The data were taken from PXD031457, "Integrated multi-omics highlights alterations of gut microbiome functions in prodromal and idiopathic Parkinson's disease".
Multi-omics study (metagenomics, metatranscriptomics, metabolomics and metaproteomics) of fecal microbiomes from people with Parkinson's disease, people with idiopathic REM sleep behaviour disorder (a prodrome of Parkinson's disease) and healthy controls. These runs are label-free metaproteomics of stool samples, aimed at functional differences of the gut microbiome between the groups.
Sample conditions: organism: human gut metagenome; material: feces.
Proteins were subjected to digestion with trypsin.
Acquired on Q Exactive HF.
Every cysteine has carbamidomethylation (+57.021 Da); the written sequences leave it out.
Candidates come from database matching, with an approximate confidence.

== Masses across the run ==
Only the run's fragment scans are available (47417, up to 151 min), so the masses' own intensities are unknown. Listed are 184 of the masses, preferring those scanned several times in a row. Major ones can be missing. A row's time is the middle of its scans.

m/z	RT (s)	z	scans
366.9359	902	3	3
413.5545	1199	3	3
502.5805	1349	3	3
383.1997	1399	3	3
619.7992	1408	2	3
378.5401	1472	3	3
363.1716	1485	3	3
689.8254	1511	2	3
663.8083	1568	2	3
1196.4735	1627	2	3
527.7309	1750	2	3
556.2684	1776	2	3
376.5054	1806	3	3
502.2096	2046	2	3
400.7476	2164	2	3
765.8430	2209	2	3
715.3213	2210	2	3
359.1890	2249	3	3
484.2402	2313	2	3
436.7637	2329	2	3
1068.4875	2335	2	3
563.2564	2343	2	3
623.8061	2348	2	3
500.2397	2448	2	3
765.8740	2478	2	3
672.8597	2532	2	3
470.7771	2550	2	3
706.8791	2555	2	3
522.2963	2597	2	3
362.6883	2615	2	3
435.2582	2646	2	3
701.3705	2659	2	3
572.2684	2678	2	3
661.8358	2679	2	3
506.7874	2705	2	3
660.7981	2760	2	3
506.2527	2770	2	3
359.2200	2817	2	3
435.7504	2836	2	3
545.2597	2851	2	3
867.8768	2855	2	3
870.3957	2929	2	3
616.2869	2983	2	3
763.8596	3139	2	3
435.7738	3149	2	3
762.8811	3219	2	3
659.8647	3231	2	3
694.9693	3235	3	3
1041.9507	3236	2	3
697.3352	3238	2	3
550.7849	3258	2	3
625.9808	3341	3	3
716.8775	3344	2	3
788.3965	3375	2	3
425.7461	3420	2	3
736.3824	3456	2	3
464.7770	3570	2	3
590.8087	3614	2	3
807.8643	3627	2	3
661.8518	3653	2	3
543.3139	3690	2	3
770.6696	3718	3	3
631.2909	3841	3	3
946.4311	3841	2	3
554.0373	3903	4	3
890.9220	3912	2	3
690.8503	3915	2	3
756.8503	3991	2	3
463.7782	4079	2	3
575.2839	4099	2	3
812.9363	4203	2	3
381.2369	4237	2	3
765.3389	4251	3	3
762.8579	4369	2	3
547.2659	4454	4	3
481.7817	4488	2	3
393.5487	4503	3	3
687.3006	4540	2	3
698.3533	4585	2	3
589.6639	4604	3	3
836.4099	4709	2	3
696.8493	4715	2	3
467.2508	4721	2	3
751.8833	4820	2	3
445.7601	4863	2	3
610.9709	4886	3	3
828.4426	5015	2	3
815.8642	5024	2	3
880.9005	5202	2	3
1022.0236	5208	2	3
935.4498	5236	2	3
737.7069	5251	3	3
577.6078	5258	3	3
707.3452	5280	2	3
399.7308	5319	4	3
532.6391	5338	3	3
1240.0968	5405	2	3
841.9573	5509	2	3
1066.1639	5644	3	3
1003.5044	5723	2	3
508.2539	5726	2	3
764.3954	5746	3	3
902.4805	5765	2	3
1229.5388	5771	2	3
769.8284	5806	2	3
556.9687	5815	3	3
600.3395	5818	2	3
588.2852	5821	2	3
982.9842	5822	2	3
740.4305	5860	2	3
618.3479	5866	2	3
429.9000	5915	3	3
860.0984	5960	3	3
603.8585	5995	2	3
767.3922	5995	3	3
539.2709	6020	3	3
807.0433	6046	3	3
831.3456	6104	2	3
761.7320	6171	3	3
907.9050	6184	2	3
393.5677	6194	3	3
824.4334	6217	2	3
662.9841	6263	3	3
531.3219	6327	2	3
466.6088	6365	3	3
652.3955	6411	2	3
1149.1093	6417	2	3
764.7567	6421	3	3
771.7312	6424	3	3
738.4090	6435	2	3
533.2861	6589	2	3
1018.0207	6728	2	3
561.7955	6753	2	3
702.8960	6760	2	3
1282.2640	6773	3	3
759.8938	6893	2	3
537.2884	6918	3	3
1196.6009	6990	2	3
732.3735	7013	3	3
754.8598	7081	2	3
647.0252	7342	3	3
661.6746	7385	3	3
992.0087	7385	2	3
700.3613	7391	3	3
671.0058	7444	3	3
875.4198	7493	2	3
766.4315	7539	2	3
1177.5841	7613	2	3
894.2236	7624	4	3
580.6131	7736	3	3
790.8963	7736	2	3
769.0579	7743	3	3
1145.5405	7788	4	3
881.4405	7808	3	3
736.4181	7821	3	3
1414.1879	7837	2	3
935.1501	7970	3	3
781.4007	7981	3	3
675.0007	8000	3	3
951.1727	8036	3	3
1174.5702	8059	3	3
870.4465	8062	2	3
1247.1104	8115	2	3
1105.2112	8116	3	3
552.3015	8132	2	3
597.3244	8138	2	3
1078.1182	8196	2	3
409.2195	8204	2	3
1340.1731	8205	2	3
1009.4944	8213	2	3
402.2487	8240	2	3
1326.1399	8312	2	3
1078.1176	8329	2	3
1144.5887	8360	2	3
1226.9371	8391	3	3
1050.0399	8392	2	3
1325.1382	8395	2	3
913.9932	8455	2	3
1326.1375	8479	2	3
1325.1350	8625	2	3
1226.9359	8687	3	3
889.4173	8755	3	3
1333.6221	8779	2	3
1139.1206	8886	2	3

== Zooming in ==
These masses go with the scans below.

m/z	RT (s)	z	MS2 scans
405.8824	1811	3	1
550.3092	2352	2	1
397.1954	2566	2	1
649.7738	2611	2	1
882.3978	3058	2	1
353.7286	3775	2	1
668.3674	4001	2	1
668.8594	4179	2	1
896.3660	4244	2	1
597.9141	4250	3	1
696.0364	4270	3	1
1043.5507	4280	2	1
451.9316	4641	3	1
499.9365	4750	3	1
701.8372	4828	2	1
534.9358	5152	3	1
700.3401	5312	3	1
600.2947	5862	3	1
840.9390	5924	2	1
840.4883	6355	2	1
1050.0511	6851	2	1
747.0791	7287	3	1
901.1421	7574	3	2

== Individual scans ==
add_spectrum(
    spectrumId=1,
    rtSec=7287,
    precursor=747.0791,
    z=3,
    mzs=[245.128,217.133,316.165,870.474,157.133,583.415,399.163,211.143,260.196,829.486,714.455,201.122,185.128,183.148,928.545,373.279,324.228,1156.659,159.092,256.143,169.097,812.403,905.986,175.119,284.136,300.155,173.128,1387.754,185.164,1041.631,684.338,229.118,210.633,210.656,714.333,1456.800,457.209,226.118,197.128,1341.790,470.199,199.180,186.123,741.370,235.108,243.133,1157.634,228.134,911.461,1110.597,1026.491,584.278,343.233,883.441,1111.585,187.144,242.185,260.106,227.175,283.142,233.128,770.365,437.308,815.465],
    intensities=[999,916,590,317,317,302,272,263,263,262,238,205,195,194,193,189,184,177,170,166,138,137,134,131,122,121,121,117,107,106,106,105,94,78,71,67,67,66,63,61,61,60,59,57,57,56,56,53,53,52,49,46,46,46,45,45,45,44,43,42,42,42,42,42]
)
What each peak is: 157.133: a2 | 159.092: W immonium | 185.128: b2 | 187.144: y3^2+ | 242.185: y2-18 | 260.196: y2 | 316.165: internal APF | 324.228: internal PLL | 373.279: y3 | 399.163: internal PWD | 437.308: internal PLLI | 457.209: internal DMPL | 470.199: internal APWD | 583.415: y5 | 584.278: internal PWDGK | 714.455: y6 | 829.486: y7 | 870.474: y15^2+ | 905.986: y16^2+ | 928.545: y8 | 1041.631: y9 | 1156.659: y10 | 1341.790: y12 | 1456.800: y13
Shortlist:
1) LAPFAPWDGKDLVDMPLLIK (confidence 0.99)

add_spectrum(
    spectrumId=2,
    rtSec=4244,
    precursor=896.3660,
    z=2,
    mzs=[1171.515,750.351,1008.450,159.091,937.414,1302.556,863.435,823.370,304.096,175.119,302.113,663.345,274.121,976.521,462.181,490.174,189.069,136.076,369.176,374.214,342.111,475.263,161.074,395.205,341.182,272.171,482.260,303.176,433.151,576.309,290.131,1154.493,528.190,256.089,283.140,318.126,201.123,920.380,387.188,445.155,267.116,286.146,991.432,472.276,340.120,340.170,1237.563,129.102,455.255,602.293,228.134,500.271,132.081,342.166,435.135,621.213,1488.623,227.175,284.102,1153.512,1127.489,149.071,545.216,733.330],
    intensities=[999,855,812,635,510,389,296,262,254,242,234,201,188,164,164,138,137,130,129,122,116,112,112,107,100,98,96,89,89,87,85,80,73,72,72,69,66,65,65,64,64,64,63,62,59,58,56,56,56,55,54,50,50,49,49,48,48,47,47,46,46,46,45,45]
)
What each peak is: 136.076: Y immonium | 159.091: W immonium | 161.074: a2 | 175.119: y1 | 189.069: b2 | 290.131: internal STT | 302.113: internal DW | 303.176: y2 | 304.096: b3 | 318.126: internal WM | 374.214: y3 | 433.151: internal MDW | 462.181: a4 | 475.263: y4 | 490.174: b4 | 576.309: y5 | 621.213: b5 | 663.345: y6 | 823.370: y7 | 920.380: y8-17 | 937.414: y8 | 991.432: y9-17 | 1008.450: y9 | 1153.512: y10-18 | 1154.493: y10-17 | 1171.515: y10 | 1302.556: y11 | 1488.623: y12
Shortlist:
1) GMDWMYANCSTTAQR (confidence 0.99)

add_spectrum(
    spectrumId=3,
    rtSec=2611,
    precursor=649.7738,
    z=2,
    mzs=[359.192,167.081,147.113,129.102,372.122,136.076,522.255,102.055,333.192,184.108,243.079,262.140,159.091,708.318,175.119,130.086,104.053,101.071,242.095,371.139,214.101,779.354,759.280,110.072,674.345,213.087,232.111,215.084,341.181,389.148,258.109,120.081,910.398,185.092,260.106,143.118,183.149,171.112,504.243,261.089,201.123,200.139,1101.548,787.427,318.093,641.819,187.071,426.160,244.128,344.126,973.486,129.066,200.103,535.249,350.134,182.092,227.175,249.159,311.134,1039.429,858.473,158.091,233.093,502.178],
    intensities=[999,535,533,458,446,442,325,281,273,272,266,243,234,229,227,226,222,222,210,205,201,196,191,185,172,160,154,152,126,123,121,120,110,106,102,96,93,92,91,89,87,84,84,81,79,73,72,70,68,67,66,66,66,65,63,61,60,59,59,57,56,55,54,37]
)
What each peak is: 101.071: a1 | 102.055: E immonium | 104.053: M immonium | 129.066: internal AG | 129.102: y1-18 | 130.086: y1-17 | 136.076: Y immonium | 147.113: y1 | 185.092: internal PD-28 | 187.071: internal GE | 213.087: internal PD | 232.111: a2 | 233.093: internal ME-28 | 242.095: b2-18 | 243.079: b2-17 | 244.128: y2-18 | 258.109: internal AGE | 260.106: b2 | 261.089: internal ME | 262.140: y2 | 341.181: y3-18 | 350.134: internal GEY | 359.192: y3 | 371.139: b3-18 | 372.122: b3-17 | 389.148: b3 | 502.178: b4-18 | 504.243: y4-18 | 522.255: y4 | 708.318: y6 | 759.280: b7-18 | 779.354: y7 | 910.398: y8
Shortlist:
1) QMEMAGEYPDK (confidence 0.99)

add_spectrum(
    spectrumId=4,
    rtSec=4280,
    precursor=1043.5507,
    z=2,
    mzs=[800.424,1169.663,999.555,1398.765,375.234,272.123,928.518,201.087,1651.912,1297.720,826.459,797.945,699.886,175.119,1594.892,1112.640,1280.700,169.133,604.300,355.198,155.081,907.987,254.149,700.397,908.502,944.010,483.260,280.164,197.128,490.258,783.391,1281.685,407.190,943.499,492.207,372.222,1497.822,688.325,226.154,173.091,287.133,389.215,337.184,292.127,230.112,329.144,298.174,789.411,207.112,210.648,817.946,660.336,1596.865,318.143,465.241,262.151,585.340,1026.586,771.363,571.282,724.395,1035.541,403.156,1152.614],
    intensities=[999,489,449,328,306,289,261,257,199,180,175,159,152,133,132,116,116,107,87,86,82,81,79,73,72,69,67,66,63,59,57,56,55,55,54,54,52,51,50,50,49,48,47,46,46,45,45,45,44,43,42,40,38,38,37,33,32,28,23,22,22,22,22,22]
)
What each peak is: 155.081: internal GP | 169.133: internal PV-28 | 173.091: a2 | 175.119: y1 | 197.128: internal PV | 201.087: b2 | 226.154: internal KP | 230.112: internal TQ | 254.149: internal GPV | 262.151: y2 | 272.123: b3 | 280.164: internal PVT-18 | 287.133: internal TQG | 292.127: internal AYG | 298.174: internal PVT | 318.143: internal YGP | 329.144: internal VND | 355.198: internal GPVT | 375.234: y3 | 490.258: y4 | 492.207: b5 | 585.340: y11^2+ | 604.300: y5 | 660.336: a7 | 688.325: b7 | 699.886: y13^2+ | 771.363: b8-18 | 783.391: y7-17 | 797.945: y15^2+ | 800.424: y7 | 817.946: y16-17^2+ | 826.459: y16^2+ | 907.987: y17^2+ | 928.518: y8 | 943.499: y18^2+ | 999.555: y9 | 1112.640: y10 | 1169.663: y11 | 1280.700: y12-17 | 1297.720: y12 | 1398.765: y13 | 1497.822: y14 | 1594.892: y15 | 1651.912: y16
Shortlist:
1) AEAYGPVTQGIAKPVNDLSR (confidence 0.99)

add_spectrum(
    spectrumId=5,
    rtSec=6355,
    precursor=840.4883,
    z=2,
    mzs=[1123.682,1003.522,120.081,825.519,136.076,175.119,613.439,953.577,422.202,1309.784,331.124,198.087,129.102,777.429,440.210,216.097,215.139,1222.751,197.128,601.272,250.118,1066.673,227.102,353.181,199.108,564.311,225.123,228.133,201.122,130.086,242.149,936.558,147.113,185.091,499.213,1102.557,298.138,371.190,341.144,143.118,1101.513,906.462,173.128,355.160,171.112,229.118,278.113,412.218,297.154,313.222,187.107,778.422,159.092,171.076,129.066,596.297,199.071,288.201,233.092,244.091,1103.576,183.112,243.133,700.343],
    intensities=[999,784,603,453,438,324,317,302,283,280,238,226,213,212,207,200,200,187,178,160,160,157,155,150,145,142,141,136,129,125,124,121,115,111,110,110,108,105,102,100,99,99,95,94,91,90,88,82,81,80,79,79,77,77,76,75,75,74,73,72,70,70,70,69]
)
What each peak is: 175.119: y1 | 215.139: a2 | 225.123: b2-18 | 243.133: b2 | 288.201: y2 | 341.144: internal QPD | 353.181: b3-18 | 371.190: b3 | 440.210: b4-18 | 613.439: y5 | 825.519: y7 | 936.558: y8-17 | 953.577: y8 | 1123.682: y10 | 1222.751: y11 | 1309.784: y12
Shortlist:
1) ELQSVGIQPDVLILR (confidence 0.70)
2) ELQSVGIQPDILVLR (confidence 0.20)
The evidence is split between these peptides.

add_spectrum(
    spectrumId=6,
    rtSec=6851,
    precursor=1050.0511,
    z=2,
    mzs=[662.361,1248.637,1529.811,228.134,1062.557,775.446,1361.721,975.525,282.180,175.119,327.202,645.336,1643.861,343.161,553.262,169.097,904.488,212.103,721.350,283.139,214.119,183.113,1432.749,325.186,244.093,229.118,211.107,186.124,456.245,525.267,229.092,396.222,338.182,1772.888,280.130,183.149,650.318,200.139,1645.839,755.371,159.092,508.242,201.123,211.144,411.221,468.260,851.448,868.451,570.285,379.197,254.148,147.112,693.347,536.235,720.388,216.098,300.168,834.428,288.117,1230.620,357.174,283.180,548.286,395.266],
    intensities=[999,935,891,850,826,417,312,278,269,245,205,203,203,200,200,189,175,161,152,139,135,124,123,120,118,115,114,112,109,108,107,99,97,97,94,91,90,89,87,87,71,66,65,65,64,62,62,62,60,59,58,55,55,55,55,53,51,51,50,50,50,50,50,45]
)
What each peak is: 159.092: W immonium | 169.097: internal PA | 175.119: y1 | 183.149: internal IP-28 | 186.124: internal NV-28 | 200.139: a2 | 201.123: internal VE-28 | 211.107: b2-17 | 211.144: internal IP | 212.103: internal NP | 214.119: internal NV | 216.098: internal EN-28 | 228.134: b2 | 229.118: internal VE | 244.093: internal EN | 282.180: internal PAL | 283.139: internal NPA | 288.117: internal SAE | 325.186: internal IPN | 327.202: b3 | 338.182: y2 | 343.161: internal NVE | 396.222: internal NPAL | 411.221: internal AEIP | 456.245: b4 | 468.260: internal PALW | 548.286: y4-17 | 553.262: b5-17 | 570.285: b5 | 645.336: y5-17 | 650.318: b6-17 | 662.361: y5 | 721.350: b7-17 | 775.446: y6 | 834.428: b8-17 | 904.488: y7 | 975.525: y8 | 1062.557: y9 | 1230.620: y10-18 | 1248.637: y10 | 1361.721: y11 | 1432.749: y12 | 1529.811: y13 | 1643.861: y14 | 1772.888: y15
Shortlist:
1) LNVENPALWSAEIPNLYR (confidence 0.99)

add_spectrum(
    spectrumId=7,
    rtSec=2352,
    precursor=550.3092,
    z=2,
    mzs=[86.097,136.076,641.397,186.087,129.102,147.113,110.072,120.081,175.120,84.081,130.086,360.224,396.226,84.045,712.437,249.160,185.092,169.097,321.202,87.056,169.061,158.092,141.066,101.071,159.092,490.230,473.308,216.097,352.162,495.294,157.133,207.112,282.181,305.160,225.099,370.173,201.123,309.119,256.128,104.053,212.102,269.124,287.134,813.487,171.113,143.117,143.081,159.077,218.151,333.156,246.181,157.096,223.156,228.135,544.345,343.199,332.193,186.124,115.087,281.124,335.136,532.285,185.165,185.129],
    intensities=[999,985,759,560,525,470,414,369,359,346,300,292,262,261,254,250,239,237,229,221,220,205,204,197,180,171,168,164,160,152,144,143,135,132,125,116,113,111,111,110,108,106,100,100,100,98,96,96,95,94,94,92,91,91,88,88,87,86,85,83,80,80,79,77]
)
What each peak is: 84.081: K-17 immonium | 86.097: L/I immonium | 87.056: N immonium | 129.102: y1-18 | 130.086: y1-17 | 147.113: y1 | 158.092: a2 | 169.061: b2-17 | 186.087: b2 | 246.181: y2 | 269.124: b3-18 | 282.181: internal PAI | 287.134: b3 | 321.202: y6^2+ | 343.199: y3-17 | 360.224: y3 | 370.173: b4-18 | 396.226: internal PAIN | 473.308: y4 | 495.294: internal PAINV | 544.345: y5 | 641.397: y6 | 712.437: y7 | 813.487: y8
Shortlist:
1) ANTTAPAINVK (confidence 0.99)

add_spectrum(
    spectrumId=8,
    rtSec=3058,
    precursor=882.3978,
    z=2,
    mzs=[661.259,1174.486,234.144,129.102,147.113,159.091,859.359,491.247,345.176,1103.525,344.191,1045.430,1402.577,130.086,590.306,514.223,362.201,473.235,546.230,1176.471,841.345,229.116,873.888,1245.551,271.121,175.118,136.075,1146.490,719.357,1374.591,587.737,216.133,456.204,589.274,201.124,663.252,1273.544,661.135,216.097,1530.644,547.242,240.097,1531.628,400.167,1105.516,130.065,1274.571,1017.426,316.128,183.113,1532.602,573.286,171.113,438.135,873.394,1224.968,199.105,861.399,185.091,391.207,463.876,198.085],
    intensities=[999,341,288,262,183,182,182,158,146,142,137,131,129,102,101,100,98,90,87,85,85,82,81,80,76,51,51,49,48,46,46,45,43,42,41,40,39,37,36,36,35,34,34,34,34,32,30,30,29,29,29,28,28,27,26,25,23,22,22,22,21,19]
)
What each peak is: 129.102: y1-18 | 130.086: y1-17 | 147.113: y1 | 159.091: W immonium | 171.113: internal PT-28 | 198.085: internal QS-18 | 199.105: internal PT | 201.124: internal EV-28 | 216.097: internal QS | 216.133: y2-18 | 229.116: internal EV | 234.144: y2 | 271.121: b2-17 | 316.128: internal WE | 344.191: y3-18 | 345.176: y3-17 | 362.201: y3 | 400.167: b3-17 | 473.235: y4-18 | 491.247: y4 | 514.223: b8-18^2+ | 546.230: b4 | 573.286: y5-17 | 587.737: b9^2+ | 590.306: y5 | 661.259: b5 | 719.357: y6 | 841.345: b7-18 | 859.359: b7 | 873.394: parent-18^2+ | 873.888: parent-17^2+ | 1045.430: b8 | 1103.525: y9 | 1174.486: b9 | 1245.551: a10 | 1273.544: b10 | 1374.591: a11 | 1402.577: b11 | 1530.644: b12
Shortlist:
1) MREEDPTWEVEQSK (confidence 0.99)

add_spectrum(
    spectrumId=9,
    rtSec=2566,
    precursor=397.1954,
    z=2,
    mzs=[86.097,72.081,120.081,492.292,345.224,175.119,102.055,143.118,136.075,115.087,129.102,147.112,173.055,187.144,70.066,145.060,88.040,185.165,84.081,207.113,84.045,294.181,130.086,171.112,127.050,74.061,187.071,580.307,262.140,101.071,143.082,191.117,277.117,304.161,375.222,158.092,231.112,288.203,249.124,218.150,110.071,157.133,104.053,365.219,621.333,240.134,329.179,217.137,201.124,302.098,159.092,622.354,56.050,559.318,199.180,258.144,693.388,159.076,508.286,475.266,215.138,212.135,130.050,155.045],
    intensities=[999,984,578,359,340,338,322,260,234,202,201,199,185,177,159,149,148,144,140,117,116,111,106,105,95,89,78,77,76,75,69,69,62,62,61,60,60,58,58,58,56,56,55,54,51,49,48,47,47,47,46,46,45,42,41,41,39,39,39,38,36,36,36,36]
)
What each peak is: 84.045: E-18 immonium | 86.097: L/I immonium | 88.040: a1 | 102.055: E immonium | 120.081: F immonium | 145.060: a2 | 155.045: b2-18 | 158.092: y1-17 | 173.055: b2 | 175.119: y1 | 288.203: y2 | 302.098: b3 | 345.224: y3 | 475.266: y4-17 | 492.292: y4 | 621.333: y5
Shortlist:
1) DGEFGIR (confidence 0.80)

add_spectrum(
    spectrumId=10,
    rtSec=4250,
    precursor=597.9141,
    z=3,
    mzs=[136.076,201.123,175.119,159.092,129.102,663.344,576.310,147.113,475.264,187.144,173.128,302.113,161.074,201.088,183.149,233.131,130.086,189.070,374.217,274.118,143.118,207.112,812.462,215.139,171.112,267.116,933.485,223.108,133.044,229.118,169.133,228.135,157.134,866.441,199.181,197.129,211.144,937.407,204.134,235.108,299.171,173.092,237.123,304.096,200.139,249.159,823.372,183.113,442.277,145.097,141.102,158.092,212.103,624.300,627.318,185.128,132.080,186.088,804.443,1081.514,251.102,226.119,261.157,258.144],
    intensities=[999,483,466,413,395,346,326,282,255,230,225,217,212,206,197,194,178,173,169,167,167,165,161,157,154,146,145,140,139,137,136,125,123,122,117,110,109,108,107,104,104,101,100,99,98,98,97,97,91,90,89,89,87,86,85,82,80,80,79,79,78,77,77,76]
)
The same neutral mass as scan 2, in a different charge state and at about the same time. Recurring here: scan 2's b3, y1, y3, y4, y5, y6, y7 and y8.
What each peak is: 133.044: C(cam) immonium | 136.076: Y immonium | 158.092: y1-17 | 159.092: W immonium | 161.074: a2 | 175.119: y1 | 189.070: b2 | 304.096: b3 | 374.217: y3 | 475.264: y4 | 576.310: y5 | 663.344: y6 | 823.372: y7 | 937.407: y8
Shortlist:
1) GMDWMYANCSTTAQR (confidence 0.99)

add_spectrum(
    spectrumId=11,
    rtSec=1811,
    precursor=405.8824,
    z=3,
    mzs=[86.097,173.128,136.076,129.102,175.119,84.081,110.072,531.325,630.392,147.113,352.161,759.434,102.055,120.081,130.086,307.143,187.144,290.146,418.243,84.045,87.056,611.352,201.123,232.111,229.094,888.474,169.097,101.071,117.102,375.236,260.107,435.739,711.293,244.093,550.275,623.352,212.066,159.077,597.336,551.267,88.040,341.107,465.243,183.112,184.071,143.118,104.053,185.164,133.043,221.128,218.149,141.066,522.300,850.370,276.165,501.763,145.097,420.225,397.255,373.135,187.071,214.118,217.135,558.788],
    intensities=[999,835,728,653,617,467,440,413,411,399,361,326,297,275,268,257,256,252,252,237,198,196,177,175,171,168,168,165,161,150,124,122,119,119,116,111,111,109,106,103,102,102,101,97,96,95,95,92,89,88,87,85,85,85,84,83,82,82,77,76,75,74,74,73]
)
What each peak is: 84.045: E-18 immonium | 84.081: K-17 immonium | 86.097: L/I immonium | 87.056: N immonium | 88.040: D immonium | 102.055: E immonium | 175.119: y1 | 214.118: b2 | 290.146: y2 | 373.135: internal NEE | 418.243: y3 | 435.739: y7-18^2+ | 501.763: y8^2+ | 531.325: y4 | 550.275: y9-17^2+ | 558.788: y9^2+ | 630.392: y5 | 759.434: y6 | 888.474: y7
Shortlist:
1) VNNEEVLKDR (confidence 0.99)

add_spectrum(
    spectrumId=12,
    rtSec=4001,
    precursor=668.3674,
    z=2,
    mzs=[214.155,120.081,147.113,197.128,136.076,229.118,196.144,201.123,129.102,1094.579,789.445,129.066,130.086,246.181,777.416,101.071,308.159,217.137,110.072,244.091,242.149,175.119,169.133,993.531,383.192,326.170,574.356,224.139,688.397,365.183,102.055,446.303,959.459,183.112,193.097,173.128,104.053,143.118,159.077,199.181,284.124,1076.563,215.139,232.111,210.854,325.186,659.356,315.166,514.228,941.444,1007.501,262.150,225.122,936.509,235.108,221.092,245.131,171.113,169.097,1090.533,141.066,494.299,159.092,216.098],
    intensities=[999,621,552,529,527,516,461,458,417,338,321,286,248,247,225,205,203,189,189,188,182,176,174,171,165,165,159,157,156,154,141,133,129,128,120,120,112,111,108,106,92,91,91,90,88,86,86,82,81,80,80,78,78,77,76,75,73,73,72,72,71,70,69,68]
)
What each peak is: 101.071: a1 | 120.081: F immonium | 129.066: internal GA | 129.102: y1-18 | 130.086: y1-17 | 141.066: internal TG-18 | 147.113: y1 | 159.077: internal TG | 173.128: internal SI-28 | 183.112: internal SI-18 | 197.128: internal IT-18 | 201.123: internal SI | 214.155: a2 | 215.139: internal IT | 216.098: internal TN | 224.139: b2-18 | 225.122: b2-17 | 242.149: b2 | 246.181: y2 | 325.186: b3-18 | 326.170: b3-17 | 383.192: b4-17 | 446.303: y4 | 574.356: y6 | 659.356: parent-18^2+ | 688.397: y7 | 789.445: y8 | 936.509: y9 | 959.459: b10-18 | 993.531: y10 | 1076.563: y11-18 | 1090.533: b11 | 1094.579: y11
Shortlist:
1) QITGFTNGASIVK (confidence 0.99)

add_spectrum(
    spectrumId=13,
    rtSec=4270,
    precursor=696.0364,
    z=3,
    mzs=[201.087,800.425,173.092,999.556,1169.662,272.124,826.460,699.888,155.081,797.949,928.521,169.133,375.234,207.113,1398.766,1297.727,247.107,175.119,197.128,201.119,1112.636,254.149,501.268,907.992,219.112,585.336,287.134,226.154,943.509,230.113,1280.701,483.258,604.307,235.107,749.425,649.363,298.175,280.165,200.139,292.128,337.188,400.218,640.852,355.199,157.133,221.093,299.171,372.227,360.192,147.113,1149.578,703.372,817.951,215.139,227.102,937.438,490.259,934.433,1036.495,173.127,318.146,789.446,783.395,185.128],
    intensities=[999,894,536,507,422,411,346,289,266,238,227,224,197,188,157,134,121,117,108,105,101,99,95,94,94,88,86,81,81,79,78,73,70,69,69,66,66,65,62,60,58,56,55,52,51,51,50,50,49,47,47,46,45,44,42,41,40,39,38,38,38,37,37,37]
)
The same neutral mass as scan 4, at another charge and at about the same time. Shared peaks include that scan's y11^2+, y12, y13, y13^2+, y15^2+, y16^2+, y17^2+ and y18^2+.
What each peak is: 155.081: internal GP | 157.133: internal IA-28 | 169.133: internal PV-28 | 173.092: a2 | 175.119: y1 | 185.128: internal IA | 197.128: internal PV | 200.139: internal AK | 201.087: b2 | 207.113: internal AY-28 | 221.093: internal YG | 226.154: internal KP | 230.113: internal TQ | 235.107: internal AY | 254.149: internal GPV | 272.124: b3 | 280.165: internal PVT-18 | 287.134: internal TQG | 292.128: internal AYG | 298.175: internal PVT | 299.171: internal QGI | 318.146: internal YGP | 355.199: internal GPVT | 375.234: y3 | 400.218: internal TQGI | 483.258: internal PVTQG | 490.259: y4 | 585.336: y11^2+ | 604.307: y5 | 640.852: y12-17^2+ | 649.363: y12^2+ | 699.888: y13^2+ | 703.372: y6 | 749.425: y14^2+ | 783.395: y7-17 | 797.949: y15^2+ | 800.425: y7 | 817.951: y16-17^2+ | 826.460: y16^2+ | 907.992: y17^2+ | 928.521: y8 | 943.509: y18^2+ | 999.556: y9 | 1112.636: y10 | 1169.662: y11 | 1280.701: y12-17 | 1297.727: y12 | 1398.766: y13
Shortlist:
1) AEAYGPVTQGIAKPVNDLSR (confidence 0.99)

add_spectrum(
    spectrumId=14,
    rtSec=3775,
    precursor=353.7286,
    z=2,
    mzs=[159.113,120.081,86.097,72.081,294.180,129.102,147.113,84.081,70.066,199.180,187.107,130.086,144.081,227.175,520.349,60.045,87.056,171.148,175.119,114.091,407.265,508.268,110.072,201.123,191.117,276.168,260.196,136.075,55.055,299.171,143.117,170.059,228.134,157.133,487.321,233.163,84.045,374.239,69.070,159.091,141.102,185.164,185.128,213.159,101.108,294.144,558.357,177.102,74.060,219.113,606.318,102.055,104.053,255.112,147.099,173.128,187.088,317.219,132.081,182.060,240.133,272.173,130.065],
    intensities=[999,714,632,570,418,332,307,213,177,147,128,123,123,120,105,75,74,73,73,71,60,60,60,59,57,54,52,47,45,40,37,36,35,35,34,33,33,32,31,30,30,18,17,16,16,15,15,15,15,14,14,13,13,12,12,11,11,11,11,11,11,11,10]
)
What each peak is: nothing assigned
Shortlist: none found

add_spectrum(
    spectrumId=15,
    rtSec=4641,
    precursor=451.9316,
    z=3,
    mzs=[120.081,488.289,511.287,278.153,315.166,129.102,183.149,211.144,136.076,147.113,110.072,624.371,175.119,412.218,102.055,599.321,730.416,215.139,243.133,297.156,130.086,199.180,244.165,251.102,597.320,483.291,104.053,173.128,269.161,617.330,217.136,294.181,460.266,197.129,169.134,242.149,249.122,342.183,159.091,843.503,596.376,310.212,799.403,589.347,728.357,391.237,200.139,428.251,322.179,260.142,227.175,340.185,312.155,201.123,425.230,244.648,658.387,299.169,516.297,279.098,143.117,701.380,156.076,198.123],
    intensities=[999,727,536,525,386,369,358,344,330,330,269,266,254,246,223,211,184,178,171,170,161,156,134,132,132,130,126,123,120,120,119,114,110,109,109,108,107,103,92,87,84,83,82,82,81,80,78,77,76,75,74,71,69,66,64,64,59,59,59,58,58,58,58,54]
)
What each peak is: 102.055: E immonium | 104.053: M immonium | 129.102: y1-18 | 130.086: y1-17 | 147.113: y1 | 200.139: b2 | 244.648: y4^2+ | 260.142: y2-18 | 278.153: y2 | 297.156: b3-18 | 310.212: internal PVI | 312.155: internal DPV | 315.166: b3 | 340.185: internal LEP | 342.183: internal PIM | 391.237: y3 | 412.218: b4 | 483.291: a5 | 488.289: y4 | 511.287: b5 | 596.376: a6 | 599.321: y5-18 | 617.330: y5 | 624.371: b6 | 730.416: y6 | 843.503: y7
Shortlist:
1) KADPVILEPIMK (confidence 0.99)

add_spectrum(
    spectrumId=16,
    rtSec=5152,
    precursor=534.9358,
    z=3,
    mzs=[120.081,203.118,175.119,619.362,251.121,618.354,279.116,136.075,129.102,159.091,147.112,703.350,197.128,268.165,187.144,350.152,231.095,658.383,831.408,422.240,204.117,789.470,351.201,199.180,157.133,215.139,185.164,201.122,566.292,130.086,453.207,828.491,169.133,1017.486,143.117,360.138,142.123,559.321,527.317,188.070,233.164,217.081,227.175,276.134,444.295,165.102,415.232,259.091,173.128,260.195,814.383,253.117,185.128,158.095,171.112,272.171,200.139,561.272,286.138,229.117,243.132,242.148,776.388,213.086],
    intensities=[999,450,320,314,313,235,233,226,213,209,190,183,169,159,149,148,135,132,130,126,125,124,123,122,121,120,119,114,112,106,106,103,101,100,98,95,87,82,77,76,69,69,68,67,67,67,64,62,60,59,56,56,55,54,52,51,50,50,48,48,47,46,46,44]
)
What each peak is: 136.075: Y immonium | 159.091: W immonium | 175.119: y1 | 187.144: a2 | 197.128: b2-18 | 215.139: b2 | 360.138: internal TEE | 453.207: y3 | 566.292: y4 | 703.350: y5 | 814.383: y6-17 | 831.408: y6 | 1017.486: y7
Shortlist:
1) ITEELWQHIYDR (confidence 0.99)

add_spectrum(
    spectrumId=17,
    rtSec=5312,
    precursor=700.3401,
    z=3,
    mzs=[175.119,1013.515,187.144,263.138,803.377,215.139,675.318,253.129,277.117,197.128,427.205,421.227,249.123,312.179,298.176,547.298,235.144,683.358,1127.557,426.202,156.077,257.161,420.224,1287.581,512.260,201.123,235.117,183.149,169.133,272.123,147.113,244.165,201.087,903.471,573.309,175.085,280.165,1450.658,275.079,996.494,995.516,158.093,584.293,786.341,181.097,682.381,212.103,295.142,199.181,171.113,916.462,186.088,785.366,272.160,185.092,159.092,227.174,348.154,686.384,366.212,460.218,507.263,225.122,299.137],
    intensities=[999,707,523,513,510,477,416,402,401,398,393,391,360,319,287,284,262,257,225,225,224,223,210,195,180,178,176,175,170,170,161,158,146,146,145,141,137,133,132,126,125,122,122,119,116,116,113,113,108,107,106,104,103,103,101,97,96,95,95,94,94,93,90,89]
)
What each peak is: 158.093: y1-17 | 171.113: internal IG | 175.119: y1 | 187.144: a2 | 197.128: b2-18 | 201.087: internal AE | 212.103: internal NP | 215.139: b2 | 272.160: internal TIG | 275.079: internal CN | 298.176: b3-18 | 312.179: y2 | 507.263: y8^2+ | 512.260: y4 | 675.318: y5 | 785.366: y6-18 | 786.341: y6-17 | 803.377: y6 | 916.462: y7 | 995.516: y8-18 | 996.494: y8-17 | 1013.515: y8 | 1127.557: y9 | 1287.581: y10 | 1450.658: y11
Shortlist:
1) ITTIGYYCNPIQYAEHR (confidence 0.99)

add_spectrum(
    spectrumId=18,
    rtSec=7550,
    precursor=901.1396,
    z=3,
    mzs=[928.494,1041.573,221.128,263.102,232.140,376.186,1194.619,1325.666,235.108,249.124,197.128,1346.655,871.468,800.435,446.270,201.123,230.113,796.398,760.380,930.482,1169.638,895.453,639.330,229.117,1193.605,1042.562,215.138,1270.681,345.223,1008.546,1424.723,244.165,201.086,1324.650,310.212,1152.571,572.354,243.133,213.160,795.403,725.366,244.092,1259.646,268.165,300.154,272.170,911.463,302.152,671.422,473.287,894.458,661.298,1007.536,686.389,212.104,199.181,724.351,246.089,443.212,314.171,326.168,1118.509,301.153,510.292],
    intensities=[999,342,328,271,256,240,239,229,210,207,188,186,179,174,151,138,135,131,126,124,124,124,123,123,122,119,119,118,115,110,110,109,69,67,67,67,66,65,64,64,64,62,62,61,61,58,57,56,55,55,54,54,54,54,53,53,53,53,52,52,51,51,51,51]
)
What each peak is: 221.128: a2 | 232.140: y2 | 249.124: b2 | 300.154: internal GLE | 302.152: internal MGL | 310.212: internal PVL | 314.171: internal LAE | 326.168: internal EPV | 345.223: y3 | 443.212: internal LAEE | 473.287: y4 | 510.292: internal PVLAE | 572.354: y5 | 639.330: internal PVLAEE | 661.298: b6-18 | 686.389: y6 | 800.435: y7 | 871.468: y8 | 911.463: y9-17 | 928.494: y9 | 1041.573: y10 | 1169.638: y11 | 1270.681: y12
Shortlist:
1) TFMGLEPVLAEELTQLGANNVQIGR isolated at M+1 (confidence 0.99)

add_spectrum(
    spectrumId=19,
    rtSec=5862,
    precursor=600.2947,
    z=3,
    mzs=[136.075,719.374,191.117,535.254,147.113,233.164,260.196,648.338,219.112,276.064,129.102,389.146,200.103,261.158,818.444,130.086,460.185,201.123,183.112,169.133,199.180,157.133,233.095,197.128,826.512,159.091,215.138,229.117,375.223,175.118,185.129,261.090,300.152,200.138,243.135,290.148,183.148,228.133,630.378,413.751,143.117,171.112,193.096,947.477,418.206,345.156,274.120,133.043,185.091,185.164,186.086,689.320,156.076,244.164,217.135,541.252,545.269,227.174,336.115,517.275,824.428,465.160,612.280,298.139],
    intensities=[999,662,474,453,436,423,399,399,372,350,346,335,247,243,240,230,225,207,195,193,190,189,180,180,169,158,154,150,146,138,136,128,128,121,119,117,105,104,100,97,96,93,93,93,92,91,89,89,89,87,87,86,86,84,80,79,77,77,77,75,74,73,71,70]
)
What each peak is: 129.102: y1-18 | 130.086: y1-17 | 133.043: C(cam) immonium | 136.075: Y immonium | 143.117: internal VA-28 | 147.113: y1 | 157.133: internal AL-28 | 171.112: internal VA | 185.129: internal AL | 191.117: a2 | 200.103: internal AQ | 200.138: internal QV-28 | 201.123: internal EV-28 | 219.112: b2 | 228.133: internal QV | 229.117: internal EV | 260.196: y2 | 274.120: internal LC | 276.064: internal CD | 290.148: b3 | 336.115: internal DGY | 345.156: internal ALC | 375.223: y3 | 389.146: internal LCD | 418.206: b4 | 460.185: internal ALCD | 465.160: internal DGYE | 517.275: b5 | 535.254: y4 | 648.338: y5 | 689.320: b7 | 719.374: y6 | 818.444: y7 | 947.477: y8
Shortlist:
1) AFAQVDGYEVALCDIK (confidence 0.99)

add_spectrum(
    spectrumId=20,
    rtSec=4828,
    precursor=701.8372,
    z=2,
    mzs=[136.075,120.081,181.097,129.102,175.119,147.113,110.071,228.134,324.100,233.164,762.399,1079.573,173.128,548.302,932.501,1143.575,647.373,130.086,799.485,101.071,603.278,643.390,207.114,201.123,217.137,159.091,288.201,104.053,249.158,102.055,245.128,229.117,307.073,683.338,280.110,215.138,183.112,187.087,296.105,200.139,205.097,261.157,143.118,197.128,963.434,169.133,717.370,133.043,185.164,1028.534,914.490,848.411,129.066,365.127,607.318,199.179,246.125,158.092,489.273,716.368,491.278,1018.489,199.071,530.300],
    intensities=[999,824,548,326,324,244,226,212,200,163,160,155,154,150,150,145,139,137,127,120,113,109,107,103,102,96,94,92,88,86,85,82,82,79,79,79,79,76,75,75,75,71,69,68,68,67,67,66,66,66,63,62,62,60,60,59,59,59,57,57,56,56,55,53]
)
What each peak is: 120.081: F immonium | 129.102: y1-18 | 130.086: y1-17 | 133.043: C(cam) immonium | 136.075: Y immonium | 147.113: y1 | 296.105: a2 | 324.100: b2 | 365.127: internal CFG | 491.278: y5 | 548.302: y6 | 647.373: y7 | 762.399: y8 | 914.490: y10-18 | 932.501: y10 | 1079.573: y11
Shortlist:
1) YCFGIDVGGTSVK (confidence 0.99)

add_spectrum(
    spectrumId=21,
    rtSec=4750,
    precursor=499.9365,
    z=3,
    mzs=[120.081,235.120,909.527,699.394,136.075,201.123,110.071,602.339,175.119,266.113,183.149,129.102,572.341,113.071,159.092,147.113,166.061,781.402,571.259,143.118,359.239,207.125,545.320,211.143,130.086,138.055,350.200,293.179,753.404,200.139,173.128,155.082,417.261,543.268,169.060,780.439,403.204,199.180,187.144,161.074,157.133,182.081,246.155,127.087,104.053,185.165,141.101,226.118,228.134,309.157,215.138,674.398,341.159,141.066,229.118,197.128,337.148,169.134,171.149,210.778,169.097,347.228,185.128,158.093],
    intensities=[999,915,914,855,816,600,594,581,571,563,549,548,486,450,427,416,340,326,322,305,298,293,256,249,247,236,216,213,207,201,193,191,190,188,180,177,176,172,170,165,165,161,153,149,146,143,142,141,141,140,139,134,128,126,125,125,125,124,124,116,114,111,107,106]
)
What each peak is: 110.071: H immonium | 158.093: y1-17 | 159.092: W immonium | 169.060: b2-18 | 175.119: y1 | 226.118: internal GPA | 246.155: y2 | 266.113: b3-18 | 337.148: b4-18 | 341.159: internal PGW | 350.200: y6^2+ | 359.239: y3 | 403.204: internal PAPH | 545.320: y4 | 571.259: b6-18 | 602.339: y5 | 699.394: y6 | 781.402: b8-18 | 909.527: y8
Shortlist:
1) EGPAPHPLPGWLAR (confidence 0.99)

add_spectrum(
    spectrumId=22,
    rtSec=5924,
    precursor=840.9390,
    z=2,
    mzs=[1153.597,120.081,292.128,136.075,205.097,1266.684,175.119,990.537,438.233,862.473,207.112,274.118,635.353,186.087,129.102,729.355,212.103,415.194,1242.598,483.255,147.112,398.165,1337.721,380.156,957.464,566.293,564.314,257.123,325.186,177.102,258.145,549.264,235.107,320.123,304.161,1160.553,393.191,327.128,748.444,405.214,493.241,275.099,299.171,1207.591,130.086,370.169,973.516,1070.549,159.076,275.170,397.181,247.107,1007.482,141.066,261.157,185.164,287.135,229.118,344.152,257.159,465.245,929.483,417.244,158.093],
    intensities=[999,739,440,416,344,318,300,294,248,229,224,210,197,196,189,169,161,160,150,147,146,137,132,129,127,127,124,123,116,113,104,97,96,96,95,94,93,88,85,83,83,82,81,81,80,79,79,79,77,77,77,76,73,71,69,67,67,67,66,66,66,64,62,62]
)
What each peak is: 120.081: F immonium | 136.075: Y immonium | 141.066: b2-18 | 158.093: y1-17 | 159.076: b2 | 175.119: y1 | 186.087: internal AN | 212.103: b3-18 | 257.123: internal ANA | 261.157: internal FI | 287.135: y2-17 | 292.128: internal YQ | 299.171: internal NAI | 304.161: y2 | 327.128: b4-17 | 344.152: b4 | 397.181: b5-18 | 398.165: b5-17 | 405.214: internal IYQ | 415.194: b5 | 417.244: y3 | 564.314: y4 | 635.353: y5 | 748.444: y6 | 862.473: y7 | 973.516: y8-17 | 990.537: y8 | 1153.597: y9 | 1266.684: y10 | 1337.721: y11
Shortlist:
1) GTANAIYQNIAFIER (confidence 0.99)

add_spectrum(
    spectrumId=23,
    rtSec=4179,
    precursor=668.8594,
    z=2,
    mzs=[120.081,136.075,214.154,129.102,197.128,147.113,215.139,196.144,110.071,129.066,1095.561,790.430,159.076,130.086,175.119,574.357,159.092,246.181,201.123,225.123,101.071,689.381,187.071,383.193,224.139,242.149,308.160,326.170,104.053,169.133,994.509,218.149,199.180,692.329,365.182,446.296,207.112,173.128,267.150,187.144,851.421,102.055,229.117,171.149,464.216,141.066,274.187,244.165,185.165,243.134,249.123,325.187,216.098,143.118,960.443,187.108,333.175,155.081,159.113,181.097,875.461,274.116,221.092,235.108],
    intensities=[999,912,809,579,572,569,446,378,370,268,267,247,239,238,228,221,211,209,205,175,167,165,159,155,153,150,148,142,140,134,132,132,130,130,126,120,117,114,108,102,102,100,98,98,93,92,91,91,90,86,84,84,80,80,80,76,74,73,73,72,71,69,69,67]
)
Relative to scan 12, this peptide measures about 0.98 Da heavier. The peaks in common include scan 12's b2, y1, y2, y4 and y6. Moved by the same mass: that scan's y7 to 689.381, y8 to 790.430, y10 to 994.509, y11 to 1095.561.
What each peak is: 101.071: a1 | 120.081: F immonium | 129.102: y1-18 | 130.086: y1-17 | 147.113: y1 | 214.154: a2 | 216.098: internal GAS | 224.139: b2-18 | 225.123: b2-17 | 242.149: b2 | 246.181: y2 | 325.187: b3-18 | 326.170: b3-17 | 383.193: b4-17 | 446.296: y4 | 574.357: y6 | 689.381: y7 | 790.430: y8 | 960.443: b10-18 | 994.509: y10 | 1095.561: y11
Shortlist:
1) QITGFTN[Deamidated]GASIVK (confidence 0.99)

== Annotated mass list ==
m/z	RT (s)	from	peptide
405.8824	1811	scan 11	VNNEEVLKDR
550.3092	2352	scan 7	ANTTAPAINVK
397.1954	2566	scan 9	DGEFGIR (uncertain)
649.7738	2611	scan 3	QMEMAGEYPDK
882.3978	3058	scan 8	MREEDPTWEVEQSK
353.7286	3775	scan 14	unknown
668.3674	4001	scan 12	QITGFTNGASIVK
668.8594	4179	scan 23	QITGFTN[Deamidated]GASIVK
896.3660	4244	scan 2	GMDWMYANCSTTAQR
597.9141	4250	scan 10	GMDWMYANCSTTAQR
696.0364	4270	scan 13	AEAYGPVTQGIAKPVNDLSR
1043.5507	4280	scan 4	AEAYGPVTQGIAKPVNDLSR
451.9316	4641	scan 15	KADPVILEPIMK
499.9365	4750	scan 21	EGPAPHPLPGWLAR
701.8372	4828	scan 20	YCFGIDVGGTSVK
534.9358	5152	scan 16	ITEELWQHIYDR
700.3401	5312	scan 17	ITTIGYYCNPIQYAEHR
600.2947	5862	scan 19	AFAQVDGYEVALCDIK
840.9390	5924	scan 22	GTANAIYQNIAFIER
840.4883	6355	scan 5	ELQSVGIQPDVLILR (uncertain)
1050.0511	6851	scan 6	LNVENPALWSAEIPNLYR
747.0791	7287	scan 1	LAPFAPWDGKDLVDMPLLIK
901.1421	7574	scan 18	TFMGLEPVLAEELTQLGANNVQIGR isolated at M+1